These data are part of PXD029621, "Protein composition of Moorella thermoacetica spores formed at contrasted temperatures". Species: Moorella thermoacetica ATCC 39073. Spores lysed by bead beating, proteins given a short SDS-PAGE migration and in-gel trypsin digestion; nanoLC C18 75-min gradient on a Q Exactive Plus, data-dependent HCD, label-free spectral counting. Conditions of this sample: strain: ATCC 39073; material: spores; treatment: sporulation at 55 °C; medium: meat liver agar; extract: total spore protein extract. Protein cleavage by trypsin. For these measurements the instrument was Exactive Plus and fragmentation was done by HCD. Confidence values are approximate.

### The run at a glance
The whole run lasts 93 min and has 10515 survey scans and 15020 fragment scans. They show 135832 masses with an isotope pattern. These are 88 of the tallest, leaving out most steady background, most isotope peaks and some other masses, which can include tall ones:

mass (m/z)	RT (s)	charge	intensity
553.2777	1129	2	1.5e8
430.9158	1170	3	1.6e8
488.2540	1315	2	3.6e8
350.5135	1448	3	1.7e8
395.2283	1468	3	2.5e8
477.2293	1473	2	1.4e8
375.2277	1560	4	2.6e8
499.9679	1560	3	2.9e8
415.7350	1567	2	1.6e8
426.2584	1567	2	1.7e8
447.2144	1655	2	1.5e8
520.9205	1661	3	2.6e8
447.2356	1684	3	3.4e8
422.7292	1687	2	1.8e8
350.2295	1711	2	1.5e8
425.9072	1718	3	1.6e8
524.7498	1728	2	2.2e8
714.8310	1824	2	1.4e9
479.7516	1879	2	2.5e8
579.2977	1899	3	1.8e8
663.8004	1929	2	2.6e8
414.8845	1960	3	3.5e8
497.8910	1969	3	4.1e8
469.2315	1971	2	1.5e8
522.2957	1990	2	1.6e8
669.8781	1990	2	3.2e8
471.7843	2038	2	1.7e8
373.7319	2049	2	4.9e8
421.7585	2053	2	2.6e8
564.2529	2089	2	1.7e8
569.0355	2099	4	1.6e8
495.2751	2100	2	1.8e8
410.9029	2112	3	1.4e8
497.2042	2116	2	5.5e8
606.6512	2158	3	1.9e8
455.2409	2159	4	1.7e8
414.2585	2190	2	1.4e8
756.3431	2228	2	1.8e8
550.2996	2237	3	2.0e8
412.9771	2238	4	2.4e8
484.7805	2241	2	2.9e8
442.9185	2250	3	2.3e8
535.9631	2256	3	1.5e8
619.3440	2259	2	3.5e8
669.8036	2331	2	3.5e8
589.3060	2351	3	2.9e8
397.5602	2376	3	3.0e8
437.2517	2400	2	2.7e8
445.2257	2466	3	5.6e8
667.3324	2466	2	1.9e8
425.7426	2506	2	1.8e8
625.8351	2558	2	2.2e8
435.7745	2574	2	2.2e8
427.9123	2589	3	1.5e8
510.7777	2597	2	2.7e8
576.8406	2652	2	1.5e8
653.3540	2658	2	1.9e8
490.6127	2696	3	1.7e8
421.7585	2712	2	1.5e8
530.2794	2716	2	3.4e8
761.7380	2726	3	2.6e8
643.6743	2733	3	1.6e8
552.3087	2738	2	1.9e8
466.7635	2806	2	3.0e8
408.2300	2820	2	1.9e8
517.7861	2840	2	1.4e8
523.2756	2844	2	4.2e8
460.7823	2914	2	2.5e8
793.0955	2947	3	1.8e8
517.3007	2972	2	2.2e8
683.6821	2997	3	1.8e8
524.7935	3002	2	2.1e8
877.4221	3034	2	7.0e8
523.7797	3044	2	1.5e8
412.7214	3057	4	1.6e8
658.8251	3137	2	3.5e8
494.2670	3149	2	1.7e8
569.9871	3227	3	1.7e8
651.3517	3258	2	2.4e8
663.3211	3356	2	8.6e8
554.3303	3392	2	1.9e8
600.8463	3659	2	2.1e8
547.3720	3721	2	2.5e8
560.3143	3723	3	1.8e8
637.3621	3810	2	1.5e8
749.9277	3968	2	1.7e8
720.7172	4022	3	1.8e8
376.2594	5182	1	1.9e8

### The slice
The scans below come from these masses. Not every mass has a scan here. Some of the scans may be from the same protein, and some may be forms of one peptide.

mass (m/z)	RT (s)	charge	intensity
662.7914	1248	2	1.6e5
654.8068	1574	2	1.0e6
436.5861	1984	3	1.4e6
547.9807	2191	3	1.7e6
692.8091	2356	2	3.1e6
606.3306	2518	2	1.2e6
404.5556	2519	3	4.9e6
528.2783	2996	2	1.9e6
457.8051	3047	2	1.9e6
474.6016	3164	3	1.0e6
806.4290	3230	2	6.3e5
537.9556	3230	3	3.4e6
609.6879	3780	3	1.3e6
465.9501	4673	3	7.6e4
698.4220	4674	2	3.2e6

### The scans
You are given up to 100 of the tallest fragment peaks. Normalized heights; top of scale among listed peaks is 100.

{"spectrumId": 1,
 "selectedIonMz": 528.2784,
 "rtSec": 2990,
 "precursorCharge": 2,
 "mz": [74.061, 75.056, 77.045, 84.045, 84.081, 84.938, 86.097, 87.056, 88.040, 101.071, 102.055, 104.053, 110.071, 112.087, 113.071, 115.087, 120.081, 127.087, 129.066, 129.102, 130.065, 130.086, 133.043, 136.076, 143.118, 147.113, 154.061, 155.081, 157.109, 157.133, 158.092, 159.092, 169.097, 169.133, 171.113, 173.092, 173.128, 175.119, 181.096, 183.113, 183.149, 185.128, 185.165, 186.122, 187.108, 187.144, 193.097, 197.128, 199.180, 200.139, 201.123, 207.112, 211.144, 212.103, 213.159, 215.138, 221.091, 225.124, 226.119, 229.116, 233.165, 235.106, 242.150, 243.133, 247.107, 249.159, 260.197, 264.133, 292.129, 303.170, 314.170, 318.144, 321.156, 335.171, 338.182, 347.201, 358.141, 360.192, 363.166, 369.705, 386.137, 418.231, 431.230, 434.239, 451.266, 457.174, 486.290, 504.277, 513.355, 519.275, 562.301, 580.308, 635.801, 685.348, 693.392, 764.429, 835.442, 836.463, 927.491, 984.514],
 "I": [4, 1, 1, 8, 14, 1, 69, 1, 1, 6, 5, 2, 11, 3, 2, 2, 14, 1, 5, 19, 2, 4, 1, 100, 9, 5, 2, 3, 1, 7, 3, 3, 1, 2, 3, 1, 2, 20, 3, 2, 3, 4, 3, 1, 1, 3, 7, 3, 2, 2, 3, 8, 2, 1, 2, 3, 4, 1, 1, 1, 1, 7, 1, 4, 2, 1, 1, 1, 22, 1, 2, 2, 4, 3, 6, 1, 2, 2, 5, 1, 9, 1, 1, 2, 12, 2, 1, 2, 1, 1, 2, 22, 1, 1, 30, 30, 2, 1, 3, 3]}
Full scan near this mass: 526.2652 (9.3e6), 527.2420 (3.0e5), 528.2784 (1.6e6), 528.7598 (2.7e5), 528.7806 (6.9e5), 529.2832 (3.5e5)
Annotated peaks:
mz,ion
175.119,y1
338.182,y2
451.266,y3
580.308,y4
693.392,y5
347.201,y5++
764.429,y6
927.491,y7
984.514,y8
129.066,b2
292.129,b3
363.166,b4
157.109,y1-H2O
158.092,y1-NH3
321.156,y2-NH3
434.239,y3-NH3
562.301,y4-H2O
101.071,a2
264.133,a3
335.171,a4
519.275,prec-H2O++
157.133,AL-CO internal
185.128,AL internal
193.097,GY-CO internal
207.112,YA-CO internal
215.138,LE-CO internal
221.091,GY internal
225.124,LE-H2O internal
235.106,YA internal
243.133,LE internal
314.170,ALE internal
84.045,immonium E-H2O
86.097,immonium L/I
102.055,immonium E
112.087,immonium R-NH3
136.076,immonium Y
Candidates, best first:
1) AGYALELYR, 0.99

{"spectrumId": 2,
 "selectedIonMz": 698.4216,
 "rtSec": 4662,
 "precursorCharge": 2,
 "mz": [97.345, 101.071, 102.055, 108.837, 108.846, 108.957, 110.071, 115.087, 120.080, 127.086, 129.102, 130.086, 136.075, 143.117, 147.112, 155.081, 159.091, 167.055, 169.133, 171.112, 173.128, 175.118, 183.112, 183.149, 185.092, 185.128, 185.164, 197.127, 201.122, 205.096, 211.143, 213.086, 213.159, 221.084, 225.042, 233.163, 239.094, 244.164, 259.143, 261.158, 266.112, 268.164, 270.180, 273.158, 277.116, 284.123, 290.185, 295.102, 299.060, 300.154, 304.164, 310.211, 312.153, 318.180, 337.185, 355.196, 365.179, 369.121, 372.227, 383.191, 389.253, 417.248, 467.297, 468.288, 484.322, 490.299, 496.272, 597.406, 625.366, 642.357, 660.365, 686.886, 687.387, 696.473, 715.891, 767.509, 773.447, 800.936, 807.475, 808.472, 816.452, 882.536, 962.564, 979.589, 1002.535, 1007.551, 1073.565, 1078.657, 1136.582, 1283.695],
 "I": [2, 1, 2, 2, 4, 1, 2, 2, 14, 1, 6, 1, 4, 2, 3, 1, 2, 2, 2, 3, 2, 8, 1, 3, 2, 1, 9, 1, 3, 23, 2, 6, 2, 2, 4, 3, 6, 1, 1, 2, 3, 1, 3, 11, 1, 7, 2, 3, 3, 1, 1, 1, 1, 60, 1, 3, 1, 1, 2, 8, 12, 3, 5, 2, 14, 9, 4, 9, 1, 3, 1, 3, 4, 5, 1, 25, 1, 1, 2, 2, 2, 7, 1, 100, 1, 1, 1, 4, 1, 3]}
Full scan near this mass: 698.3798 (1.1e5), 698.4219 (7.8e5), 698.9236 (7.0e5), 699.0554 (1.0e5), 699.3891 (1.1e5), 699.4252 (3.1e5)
Annotated peaks:
mz,ion
175.118,y1
484.322,y4
597.406,y5
696.473,y6
767.509,y7
882.536,y8
979.589,y9
490.299,y9++
1078.657,y10
205.096,b2
318.180,b3
417.248,b4
467.297,y4-NH3
962.564,y9-NH3
290.185,a3
389.253,a4
143.117,GL-CO internal
169.133,VP-CO internal
171.112,GL internal
183.149,IP-CO internal
185.092,PD-CO internal
185.164,LV-CO internal
197.127,VP internal
211.143,IP internal
213.086,PD internal
213.159,LV internal
270.180,GLV internal
284.123,PDA internal
310.211,LVP internal
312.153,VPD internal
383.191,VPDA internal
496.272,PDAVI internal
120.080,immonium F
Candidates, best first:
1) FGLVPDAVIPLVR, 0.99

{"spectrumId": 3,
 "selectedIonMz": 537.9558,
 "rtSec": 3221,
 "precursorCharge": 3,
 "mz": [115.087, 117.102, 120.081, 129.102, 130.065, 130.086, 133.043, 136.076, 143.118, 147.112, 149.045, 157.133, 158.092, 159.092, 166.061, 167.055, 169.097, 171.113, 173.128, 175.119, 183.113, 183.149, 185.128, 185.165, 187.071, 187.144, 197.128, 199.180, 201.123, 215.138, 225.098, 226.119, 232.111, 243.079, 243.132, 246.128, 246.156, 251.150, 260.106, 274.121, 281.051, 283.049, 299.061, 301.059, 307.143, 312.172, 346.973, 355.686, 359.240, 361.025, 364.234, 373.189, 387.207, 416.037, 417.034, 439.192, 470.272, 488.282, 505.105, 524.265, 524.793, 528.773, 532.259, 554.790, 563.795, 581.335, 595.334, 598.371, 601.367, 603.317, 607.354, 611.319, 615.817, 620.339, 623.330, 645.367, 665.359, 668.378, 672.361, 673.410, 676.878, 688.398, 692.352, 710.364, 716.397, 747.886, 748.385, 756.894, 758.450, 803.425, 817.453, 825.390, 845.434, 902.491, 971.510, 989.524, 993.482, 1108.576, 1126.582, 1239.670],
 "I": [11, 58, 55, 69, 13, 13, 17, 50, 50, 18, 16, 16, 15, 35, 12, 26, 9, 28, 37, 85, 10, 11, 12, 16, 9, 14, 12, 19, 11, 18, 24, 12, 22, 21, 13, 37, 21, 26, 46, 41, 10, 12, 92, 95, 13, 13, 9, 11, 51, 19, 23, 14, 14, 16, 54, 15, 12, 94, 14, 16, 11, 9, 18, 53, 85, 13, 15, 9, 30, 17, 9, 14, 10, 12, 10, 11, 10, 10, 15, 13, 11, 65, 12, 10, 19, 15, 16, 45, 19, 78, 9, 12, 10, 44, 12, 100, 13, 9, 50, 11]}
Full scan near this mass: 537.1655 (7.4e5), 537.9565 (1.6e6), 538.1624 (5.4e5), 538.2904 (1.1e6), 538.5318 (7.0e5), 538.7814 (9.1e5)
Annotated peaks:
mz,ion
175.119,y1
246.156,y2
359.240,y3
488.282,y4
601.367,y5
688.398,y6
803.425,y7
902.491,y8
989.524,y9
1126.582,y10
563.795,y10++
1239.670,y11
620.339,y11++
676.878,y12++
756.894,y13++
260.106,b2
373.189,b3
623.330,b5
312.172,b5++
710.364,b6
355.686,b6++
158.092,y1-NH3
470.272,y4-H2O
971.510,y9-H2O
1108.576,y10-H2O
554.790,y10-H2O++
747.886,y13-H2O++
748.385,y13-NH3++
692.352,b6-H2O
993.482,b9-H2O
232.111,a2
595.334,a5
157.133,LA-CO internal
173.128,SL-CO internal
183.113,SL-H2O internal
185.128,LA internal
201.123,SL internal
215.138,LE-CO internal
225.098,HS internal
243.132,LE internal
246.128,C(+57.02)L-CO internal
251.150,IH internal
274.121,C(+57.02)L internal
364.234,LIH internal
387.207,C(+57.02)LI internal
439.192,HSVD internal
524.265,C(+57.02)LIH internal
133.043,immonium C(cam)
Candidates, best first:
1) VC(+57.02)LIHSVDSLELAR, 0.99

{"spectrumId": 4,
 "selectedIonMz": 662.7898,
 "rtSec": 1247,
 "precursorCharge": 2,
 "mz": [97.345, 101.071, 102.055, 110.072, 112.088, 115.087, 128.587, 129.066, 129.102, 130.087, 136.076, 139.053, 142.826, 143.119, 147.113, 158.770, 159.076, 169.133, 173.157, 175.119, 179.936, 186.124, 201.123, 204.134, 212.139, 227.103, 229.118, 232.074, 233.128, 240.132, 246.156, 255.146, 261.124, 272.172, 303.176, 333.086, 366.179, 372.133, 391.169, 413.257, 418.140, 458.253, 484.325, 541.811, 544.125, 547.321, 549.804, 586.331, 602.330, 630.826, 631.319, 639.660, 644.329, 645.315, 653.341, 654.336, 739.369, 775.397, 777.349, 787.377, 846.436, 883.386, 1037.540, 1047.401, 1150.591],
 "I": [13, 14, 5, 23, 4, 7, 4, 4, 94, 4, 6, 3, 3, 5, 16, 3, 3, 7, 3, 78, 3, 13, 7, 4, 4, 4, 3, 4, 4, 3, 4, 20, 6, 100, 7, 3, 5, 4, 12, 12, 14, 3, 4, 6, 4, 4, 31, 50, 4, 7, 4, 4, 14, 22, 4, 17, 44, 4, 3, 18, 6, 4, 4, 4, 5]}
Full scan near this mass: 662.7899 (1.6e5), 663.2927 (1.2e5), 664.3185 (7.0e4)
Annotated peaks: nothing assigned
Candidates, best first: none found

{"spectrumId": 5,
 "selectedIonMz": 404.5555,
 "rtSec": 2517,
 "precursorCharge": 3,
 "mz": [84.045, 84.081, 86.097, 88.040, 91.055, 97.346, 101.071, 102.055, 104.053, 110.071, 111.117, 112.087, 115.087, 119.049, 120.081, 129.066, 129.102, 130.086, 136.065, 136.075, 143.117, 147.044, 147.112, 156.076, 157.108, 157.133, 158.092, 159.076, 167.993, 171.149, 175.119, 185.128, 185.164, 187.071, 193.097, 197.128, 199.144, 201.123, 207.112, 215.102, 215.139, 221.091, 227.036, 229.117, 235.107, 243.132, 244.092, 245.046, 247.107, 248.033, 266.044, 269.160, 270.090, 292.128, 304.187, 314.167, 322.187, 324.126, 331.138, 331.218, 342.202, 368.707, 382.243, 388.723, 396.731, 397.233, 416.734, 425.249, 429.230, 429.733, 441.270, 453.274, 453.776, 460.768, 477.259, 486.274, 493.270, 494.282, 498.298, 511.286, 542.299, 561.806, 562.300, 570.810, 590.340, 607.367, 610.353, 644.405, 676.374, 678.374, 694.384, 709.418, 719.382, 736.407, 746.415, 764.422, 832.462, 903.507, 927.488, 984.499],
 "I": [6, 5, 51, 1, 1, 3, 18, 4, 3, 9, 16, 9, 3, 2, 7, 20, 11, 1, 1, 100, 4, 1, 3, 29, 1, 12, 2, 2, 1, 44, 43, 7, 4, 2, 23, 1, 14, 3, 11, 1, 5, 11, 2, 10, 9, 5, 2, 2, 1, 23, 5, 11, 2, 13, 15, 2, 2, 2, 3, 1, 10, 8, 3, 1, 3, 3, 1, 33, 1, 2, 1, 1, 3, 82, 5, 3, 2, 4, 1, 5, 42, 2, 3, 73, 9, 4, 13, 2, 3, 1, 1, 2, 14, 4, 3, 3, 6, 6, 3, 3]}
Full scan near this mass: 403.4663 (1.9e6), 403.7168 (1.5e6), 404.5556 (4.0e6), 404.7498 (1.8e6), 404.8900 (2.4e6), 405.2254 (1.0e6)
Relative to scan 1, this peptide measures about 156.10 Da heavier. Recurring here: scan 1's b2, b3 and y1. Moved by the same mass, divided by the ion's charge: that scan's y2 to 494.282 (y3 here), y3 to 607.367 (y4 here), y4 to 736.407 (y5 here), y5++ to 425.249 (y6++ here).
Annotated peaks:
mz,ion
175.119,y1
331.218,y2
494.282,y3
607.367,y4
304.187,y4++
736.407,y5
368.707,y5++
425.249,y6++
460.768,y7++
542.299,y8++
570.810,y9++
129.066,b2
292.128,b3
157.108,y1-H2O
158.092,y1-NH3
477.259,y3-NH3
590.340,y4-NH3
719.382,y5-NH3
832.462,y6-NH3
416.734,y6-NH3++
903.507,y7-NH3
561.806,y9-H2O++
562.300,y9-NH3++
101.071,a2
157.133,AL-CO internal
185.128,AL internal
193.097,GY-CO internal
207.112,YA-CO internal
215.139,LE-CO internal
221.091,GY internal
235.107,YA internal
243.132,LE internal
84.045,immonium E-H2O
86.097,immonium L/I
102.055,immonium E
112.087,immonium R-NH3
136.075,immonium Y
Candidates, best first:
1) AGYALELYRR, 0.99
Probable second peptide in the scan: VVVEIIH (2+), giving y1 156.076, b2 199.144, y2 269.160, y3 382.243, y4 511.286, y5 610.353, y6 709.418

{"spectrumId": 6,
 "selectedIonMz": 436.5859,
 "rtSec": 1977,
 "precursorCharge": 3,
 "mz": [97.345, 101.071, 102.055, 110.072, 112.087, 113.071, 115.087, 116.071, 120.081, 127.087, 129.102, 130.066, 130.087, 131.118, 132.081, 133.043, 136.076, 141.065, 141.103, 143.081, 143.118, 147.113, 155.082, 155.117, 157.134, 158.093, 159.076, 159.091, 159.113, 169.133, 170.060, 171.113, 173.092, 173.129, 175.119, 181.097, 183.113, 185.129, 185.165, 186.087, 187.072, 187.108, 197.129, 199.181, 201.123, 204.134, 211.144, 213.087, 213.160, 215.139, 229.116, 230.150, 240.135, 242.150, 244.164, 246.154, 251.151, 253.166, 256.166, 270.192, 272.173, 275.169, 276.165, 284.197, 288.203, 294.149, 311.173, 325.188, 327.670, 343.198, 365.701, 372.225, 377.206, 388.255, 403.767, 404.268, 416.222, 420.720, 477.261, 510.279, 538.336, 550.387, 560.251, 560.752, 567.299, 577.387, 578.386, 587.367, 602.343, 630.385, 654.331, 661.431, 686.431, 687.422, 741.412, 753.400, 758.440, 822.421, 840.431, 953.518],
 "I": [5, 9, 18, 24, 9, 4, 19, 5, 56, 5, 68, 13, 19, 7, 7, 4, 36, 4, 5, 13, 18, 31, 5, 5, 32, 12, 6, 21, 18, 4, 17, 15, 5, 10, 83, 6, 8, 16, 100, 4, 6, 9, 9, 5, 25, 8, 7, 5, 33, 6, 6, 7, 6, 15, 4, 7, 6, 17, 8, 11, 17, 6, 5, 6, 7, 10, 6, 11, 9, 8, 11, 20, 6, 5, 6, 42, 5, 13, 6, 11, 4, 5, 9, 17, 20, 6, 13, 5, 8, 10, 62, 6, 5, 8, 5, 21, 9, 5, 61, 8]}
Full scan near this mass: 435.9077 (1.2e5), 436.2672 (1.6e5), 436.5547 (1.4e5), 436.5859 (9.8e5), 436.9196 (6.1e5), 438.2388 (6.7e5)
Annotated peaks:
mz,ion
175.119,y1
276.165,y2
510.279,y4
567.299,y5
654.331,y6
327.670,y6++
753.400,y7
377.206,y7++
840.431,y8
420.720,y8++
953.518,y9
477.261,y9++
213.160,b2
284.197,b3
158.093,y1-NH3
822.421,y8-H2O
185.165,a2
242.150,VAA internal
256.166,AAI internal
343.198,AAIS internal
110.072,immonium H
112.087,immonium R-NH3
Candidates, best first:
1) IVAAISVSGPHTR, 0.99

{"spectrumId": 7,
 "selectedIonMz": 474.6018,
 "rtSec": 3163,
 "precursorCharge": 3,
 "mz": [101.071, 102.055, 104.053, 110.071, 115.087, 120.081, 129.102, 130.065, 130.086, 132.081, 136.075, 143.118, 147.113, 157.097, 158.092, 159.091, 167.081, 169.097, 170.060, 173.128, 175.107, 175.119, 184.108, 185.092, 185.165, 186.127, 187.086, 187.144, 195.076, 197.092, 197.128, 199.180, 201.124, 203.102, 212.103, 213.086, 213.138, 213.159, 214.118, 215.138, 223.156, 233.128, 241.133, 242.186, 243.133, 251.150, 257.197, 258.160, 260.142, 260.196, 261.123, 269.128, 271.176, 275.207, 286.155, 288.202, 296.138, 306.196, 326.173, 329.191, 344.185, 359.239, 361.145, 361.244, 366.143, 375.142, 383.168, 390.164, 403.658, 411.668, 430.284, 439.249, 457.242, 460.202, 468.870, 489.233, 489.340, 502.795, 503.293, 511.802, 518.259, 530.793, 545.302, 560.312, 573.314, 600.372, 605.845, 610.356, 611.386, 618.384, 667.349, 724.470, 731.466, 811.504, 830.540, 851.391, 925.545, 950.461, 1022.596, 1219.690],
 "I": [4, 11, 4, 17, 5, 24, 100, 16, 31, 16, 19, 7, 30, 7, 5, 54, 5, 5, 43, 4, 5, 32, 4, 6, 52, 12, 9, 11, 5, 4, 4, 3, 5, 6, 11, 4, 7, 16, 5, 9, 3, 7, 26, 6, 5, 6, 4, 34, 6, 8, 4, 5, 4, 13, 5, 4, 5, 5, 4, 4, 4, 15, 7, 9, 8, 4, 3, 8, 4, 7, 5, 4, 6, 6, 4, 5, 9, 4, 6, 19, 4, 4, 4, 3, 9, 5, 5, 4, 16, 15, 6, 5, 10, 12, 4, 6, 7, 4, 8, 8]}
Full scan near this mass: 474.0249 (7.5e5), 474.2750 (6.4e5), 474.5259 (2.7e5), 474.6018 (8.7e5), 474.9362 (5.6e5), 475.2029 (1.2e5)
Annotated peaks:
mz,ion
147.113,y1
260.196,y2
361.244,y3
611.386,y5
306.196,y5++
724.470,y6
811.504,y7
925.545,y8
1022.596,y9
511.802,y9++
286.155,b2
129.102,y1-H2O
130.086,y1-NH3
242.186,y2-H2O
502.795,y9-H2O++
503.293,y9-NH3++
560.312,y10-NH3++
383.168,b3-NH3
258.160,a2
110.071,immonium H
159.091,immonium W
Candidates, best first:
1) WVNPNSIHLTLK, 0.99

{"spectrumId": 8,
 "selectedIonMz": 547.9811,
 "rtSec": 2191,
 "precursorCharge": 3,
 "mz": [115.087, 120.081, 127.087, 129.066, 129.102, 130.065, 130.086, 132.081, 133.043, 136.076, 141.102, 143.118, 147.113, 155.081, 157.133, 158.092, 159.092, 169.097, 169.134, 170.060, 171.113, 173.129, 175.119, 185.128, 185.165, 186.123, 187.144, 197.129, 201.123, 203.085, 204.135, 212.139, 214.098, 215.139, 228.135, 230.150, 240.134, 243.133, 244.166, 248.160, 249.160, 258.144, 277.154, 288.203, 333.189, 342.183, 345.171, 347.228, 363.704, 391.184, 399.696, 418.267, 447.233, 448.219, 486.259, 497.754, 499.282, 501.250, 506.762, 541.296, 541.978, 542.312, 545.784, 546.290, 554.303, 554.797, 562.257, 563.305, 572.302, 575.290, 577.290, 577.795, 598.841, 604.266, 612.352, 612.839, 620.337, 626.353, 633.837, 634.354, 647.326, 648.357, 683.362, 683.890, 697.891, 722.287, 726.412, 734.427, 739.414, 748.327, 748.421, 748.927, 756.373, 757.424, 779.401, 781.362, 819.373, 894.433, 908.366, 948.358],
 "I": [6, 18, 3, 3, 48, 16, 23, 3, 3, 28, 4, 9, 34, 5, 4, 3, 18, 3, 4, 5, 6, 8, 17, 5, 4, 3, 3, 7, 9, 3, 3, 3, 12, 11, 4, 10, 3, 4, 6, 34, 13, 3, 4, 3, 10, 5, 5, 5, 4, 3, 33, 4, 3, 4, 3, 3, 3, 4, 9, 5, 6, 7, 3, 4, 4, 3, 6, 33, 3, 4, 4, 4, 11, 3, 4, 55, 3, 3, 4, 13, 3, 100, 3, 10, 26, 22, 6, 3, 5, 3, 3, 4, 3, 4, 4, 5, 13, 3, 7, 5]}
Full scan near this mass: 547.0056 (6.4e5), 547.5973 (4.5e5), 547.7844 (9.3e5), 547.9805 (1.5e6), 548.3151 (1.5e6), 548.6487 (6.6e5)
Annotated peaks:
mz,ion
147.113,y1
248.160,y2
347.228,y3
418.267,y4
683.362,b6
342.183,b6++
399.696,b7++
506.762,b9++
563.305,b10++
612.839,b11++
648.357,b12++
697.891,b13++
748.421,b14++
129.102,y1-H2O
130.086,y1-NH3
230.150,y2-H2O
201.123,y4-NH3++
781.362,b7-NH3
391.184,b7-NH3++
447.233,b8-H2O++
497.754,b9-H2O++
554.303,b10-H2O++
739.414,b14-H2O++
541.978,prec-H2O+++
143.118,VA-CO internal
171.113,VA internal
187.144,IT-CO internal
197.129,IT-H2O internal
215.139,IT internal
542.312,prec-H2O+++ isotope
748.927,b14++ isotope
Candidates, best first:
1) SGRRPEDITLVAVTK, 0.99

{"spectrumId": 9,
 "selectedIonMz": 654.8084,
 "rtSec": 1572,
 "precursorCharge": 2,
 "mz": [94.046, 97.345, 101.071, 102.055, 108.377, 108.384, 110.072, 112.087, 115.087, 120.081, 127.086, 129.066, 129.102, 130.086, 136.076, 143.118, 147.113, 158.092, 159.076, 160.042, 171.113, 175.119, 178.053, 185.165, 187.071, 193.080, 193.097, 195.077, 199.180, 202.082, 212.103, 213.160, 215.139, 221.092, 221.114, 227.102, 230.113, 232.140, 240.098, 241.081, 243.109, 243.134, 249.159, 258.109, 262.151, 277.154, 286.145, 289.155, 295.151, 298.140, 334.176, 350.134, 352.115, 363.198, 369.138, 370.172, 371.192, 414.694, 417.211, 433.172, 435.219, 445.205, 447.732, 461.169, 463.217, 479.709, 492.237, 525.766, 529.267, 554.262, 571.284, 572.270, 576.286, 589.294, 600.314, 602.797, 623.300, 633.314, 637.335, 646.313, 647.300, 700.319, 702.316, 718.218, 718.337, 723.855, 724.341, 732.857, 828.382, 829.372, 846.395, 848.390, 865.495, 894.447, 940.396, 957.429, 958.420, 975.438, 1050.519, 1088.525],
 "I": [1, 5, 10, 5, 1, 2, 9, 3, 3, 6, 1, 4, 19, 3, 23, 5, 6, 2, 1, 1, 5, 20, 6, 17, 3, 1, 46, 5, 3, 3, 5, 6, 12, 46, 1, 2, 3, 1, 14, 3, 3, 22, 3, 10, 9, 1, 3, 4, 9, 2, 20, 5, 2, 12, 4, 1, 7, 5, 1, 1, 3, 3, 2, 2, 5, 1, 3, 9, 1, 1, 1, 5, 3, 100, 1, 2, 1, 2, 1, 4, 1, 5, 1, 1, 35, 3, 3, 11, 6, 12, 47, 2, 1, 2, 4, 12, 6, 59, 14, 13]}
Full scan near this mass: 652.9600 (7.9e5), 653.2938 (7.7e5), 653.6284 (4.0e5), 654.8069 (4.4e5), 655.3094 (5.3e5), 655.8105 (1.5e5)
Annotated peaks:
mz,ion
175.119,y1
262.151,y2
363.198,y3
492.237,y4
589.294,y5
295.151,y5++
718.337,y6
846.395,y7
975.438,y8
1088.525,y9
221.092,b2
334.176,b3
463.217,b4
158.092,y1-NH3
571.284,y5-H2O
572.270,y5-NH3
286.145,y5-H2O++
828.382,y7-H2O
829.372,y7-NH3
414.694,y7-H2O++
957.429,y8-H2O
958.420,y8-NH3
479.709,y8-NH3++
445.205,b4-H2O
702.316,b6-H2O
193.097,a2
215.139,IE-CO internal
227.102,EP internal
230.113,EQ-CO internal
240.098,EQ-H2O internal
243.134,IE internal
249.159,YI-CO internal
258.109,EQ internal
277.154,YI internal
371.192,IEQ internal
101.071,immonium Q
102.055,immonium E
112.087,immonium R-NH3
136.076,immonium Y
Candidates, best first:
1) GYIEQEPETSR, 0.99

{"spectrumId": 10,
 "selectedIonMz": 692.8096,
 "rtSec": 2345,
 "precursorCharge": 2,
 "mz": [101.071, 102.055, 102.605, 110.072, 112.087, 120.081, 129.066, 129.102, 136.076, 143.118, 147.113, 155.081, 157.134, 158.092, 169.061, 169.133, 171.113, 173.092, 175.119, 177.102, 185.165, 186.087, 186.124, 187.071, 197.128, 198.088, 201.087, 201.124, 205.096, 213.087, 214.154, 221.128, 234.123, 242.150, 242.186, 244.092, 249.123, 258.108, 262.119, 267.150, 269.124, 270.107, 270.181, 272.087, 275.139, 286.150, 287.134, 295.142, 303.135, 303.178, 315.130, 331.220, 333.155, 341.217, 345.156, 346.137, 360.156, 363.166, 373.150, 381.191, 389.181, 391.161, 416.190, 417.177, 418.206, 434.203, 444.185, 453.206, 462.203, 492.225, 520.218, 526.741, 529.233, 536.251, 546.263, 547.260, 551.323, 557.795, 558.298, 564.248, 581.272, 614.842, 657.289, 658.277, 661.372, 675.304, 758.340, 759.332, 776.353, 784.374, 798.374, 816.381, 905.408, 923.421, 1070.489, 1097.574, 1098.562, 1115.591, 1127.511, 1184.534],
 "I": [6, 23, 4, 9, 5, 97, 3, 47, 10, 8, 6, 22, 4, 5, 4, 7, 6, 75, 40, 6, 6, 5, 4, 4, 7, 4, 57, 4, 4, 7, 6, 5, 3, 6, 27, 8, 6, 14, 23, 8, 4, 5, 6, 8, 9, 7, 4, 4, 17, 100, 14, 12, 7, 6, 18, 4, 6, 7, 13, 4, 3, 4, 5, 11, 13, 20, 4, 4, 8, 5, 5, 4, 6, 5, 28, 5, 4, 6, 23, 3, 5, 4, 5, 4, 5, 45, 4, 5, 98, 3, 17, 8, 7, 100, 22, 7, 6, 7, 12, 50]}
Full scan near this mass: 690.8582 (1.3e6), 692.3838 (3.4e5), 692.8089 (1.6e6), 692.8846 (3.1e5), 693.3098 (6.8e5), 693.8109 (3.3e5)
Annotated peaks:
mz,ion
175.119,y1
303.178,y2
418.206,y3
546.263,y4
675.304,y5
776.353,y6
923.421,y7
1070.489,y8
1127.511,y9
1184.534,y10
657.289,y11++
201.087,b2
258.108,b3
315.130,b4
462.203,b5
158.092,y1-NH3
286.150,y2-NH3
529.233,y4-NH3
658.277,y5-NH3
758.340,y6-H2O
759.332,y6-NH3
905.408,y7-H2O
453.206,y7-H2O++
526.741,y8-H2O++
444.185,b5-H2O
173.092,a2
287.134,a4
434.203,a5
169.061,EG-H2O internal
177.102,GF-CO internal
187.071,EG internal
205.096,GF internal
221.128,FT-CO internal
244.092,QD internal
249.123,FT internal
262.119,GGF internal
267.150,FF-CO internal
295.142,FF internal
391.161,EGGF internal
101.071,immonium Q
102.055,immonium E
112.087,immonium R-NH3
120.081,immonium F
Candidates, best first:
1) AEGGFFTEQDQR, 0.99

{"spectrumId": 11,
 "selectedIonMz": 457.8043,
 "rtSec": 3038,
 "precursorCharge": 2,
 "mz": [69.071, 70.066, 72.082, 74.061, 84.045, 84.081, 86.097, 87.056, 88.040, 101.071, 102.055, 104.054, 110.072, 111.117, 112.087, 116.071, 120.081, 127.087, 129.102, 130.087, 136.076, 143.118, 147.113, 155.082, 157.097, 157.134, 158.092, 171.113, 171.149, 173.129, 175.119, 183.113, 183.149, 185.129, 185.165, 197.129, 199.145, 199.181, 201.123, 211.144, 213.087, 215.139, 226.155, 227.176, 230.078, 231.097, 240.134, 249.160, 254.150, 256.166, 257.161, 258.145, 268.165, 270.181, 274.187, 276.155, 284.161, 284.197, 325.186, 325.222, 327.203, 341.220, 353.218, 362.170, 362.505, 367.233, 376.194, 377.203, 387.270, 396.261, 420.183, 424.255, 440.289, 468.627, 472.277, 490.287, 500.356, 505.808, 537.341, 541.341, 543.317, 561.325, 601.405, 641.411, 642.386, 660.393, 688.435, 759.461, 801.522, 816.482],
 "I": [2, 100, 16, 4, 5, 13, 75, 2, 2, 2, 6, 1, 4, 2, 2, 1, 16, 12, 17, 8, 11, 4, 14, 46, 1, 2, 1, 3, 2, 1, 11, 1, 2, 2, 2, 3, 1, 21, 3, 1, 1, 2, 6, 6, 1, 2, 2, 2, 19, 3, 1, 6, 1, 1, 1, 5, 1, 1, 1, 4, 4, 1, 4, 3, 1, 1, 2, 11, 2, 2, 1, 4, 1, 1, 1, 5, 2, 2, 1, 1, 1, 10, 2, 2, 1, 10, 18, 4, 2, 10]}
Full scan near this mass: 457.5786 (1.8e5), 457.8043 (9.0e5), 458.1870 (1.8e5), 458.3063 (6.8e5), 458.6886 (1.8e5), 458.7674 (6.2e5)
Annotated peaks:
mz,ion
175.119,y1
274.187,y2
387.270,y3
500.356,y4
601.405,y5
688.435,y6
801.522,y7
227.176,b2
158.092,y1-NH3
257.161,y2-NH3
199.181,a2
72.082,immonium V
74.061,immonium T
86.097,immonium L/I
112.087,immonium R-NH3
Candidates, best first:
1) LLSTLIVR, 0.99

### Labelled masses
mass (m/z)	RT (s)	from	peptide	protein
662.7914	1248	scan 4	no label	-
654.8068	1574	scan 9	GYIEQEPETSR	Glycerol operon regulatory protein (Q2RJ95)
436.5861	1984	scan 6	IVAAISVSGPHTR	Glycerol operon regulatory protein (Q2RJ95)
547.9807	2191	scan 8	SGRRPEDITLVAVTK	Pyridoxal phosphate homeostasis protein (Q2RK64)
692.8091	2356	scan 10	AEGGFFTEQDQR	Uncharacterized protein (Q2RHZ5)
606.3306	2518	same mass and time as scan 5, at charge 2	AGYALELYRR	Uncharacterized protein (Q2RHZ5)
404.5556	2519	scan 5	AGYALELYRR	Uncharacterized protein (Q2RHZ5)
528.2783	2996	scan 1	AGYALELYR	Uncharacterized protein (Q2RHZ5)
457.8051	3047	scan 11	LLSTLIVR	Glycerol operon regulatory protein (Q2RJ95)
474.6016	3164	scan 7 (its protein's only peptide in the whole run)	WVNPNSIHLTLK	RNA 2',3'-cyclic phosphodiesterase (Q2RJJ7) (rests on one peptide)
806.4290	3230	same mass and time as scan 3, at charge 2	VC(+57.02)LIHSVDSLELAR	Pyridoxal phosphate homeostasis protein (Q2RK64)
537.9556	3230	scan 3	VC(+57.02)LIHSVDSLELAR	Pyridoxal phosphate homeostasis protein (Q2RK64)
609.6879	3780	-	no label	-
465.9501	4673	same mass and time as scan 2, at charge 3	FGLVPDAVIPLVR	Pyridoxal phosphate homeostasis protein (Q2RK64)
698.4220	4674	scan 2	FGLVPDAVIPLVR	Pyridoxal phosphate homeostasis protein (Q2RK64)

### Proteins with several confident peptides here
- Scans 1, 5 and 10: 3 peptides of Uncharacterized protein (Moth_1642, Q2RHZ5). These scans cover residues 41-50 and 66-77 of its 101 residues.
- Scans 2, 3 and 8: 3 peptides of Pyridoxal phosphate homeostasis protein (Moth_0858, Q2RK64). These scans cover residues 22-36, 92-105 and 133-145 of its 236 residues.
- Scans 6, 9 and 11: 3 peptides of Glycerol operon regulatory protein (Moth_1180, Q2RJ95). These scans cover residues 53-71 and 224-236 of its 267 residues.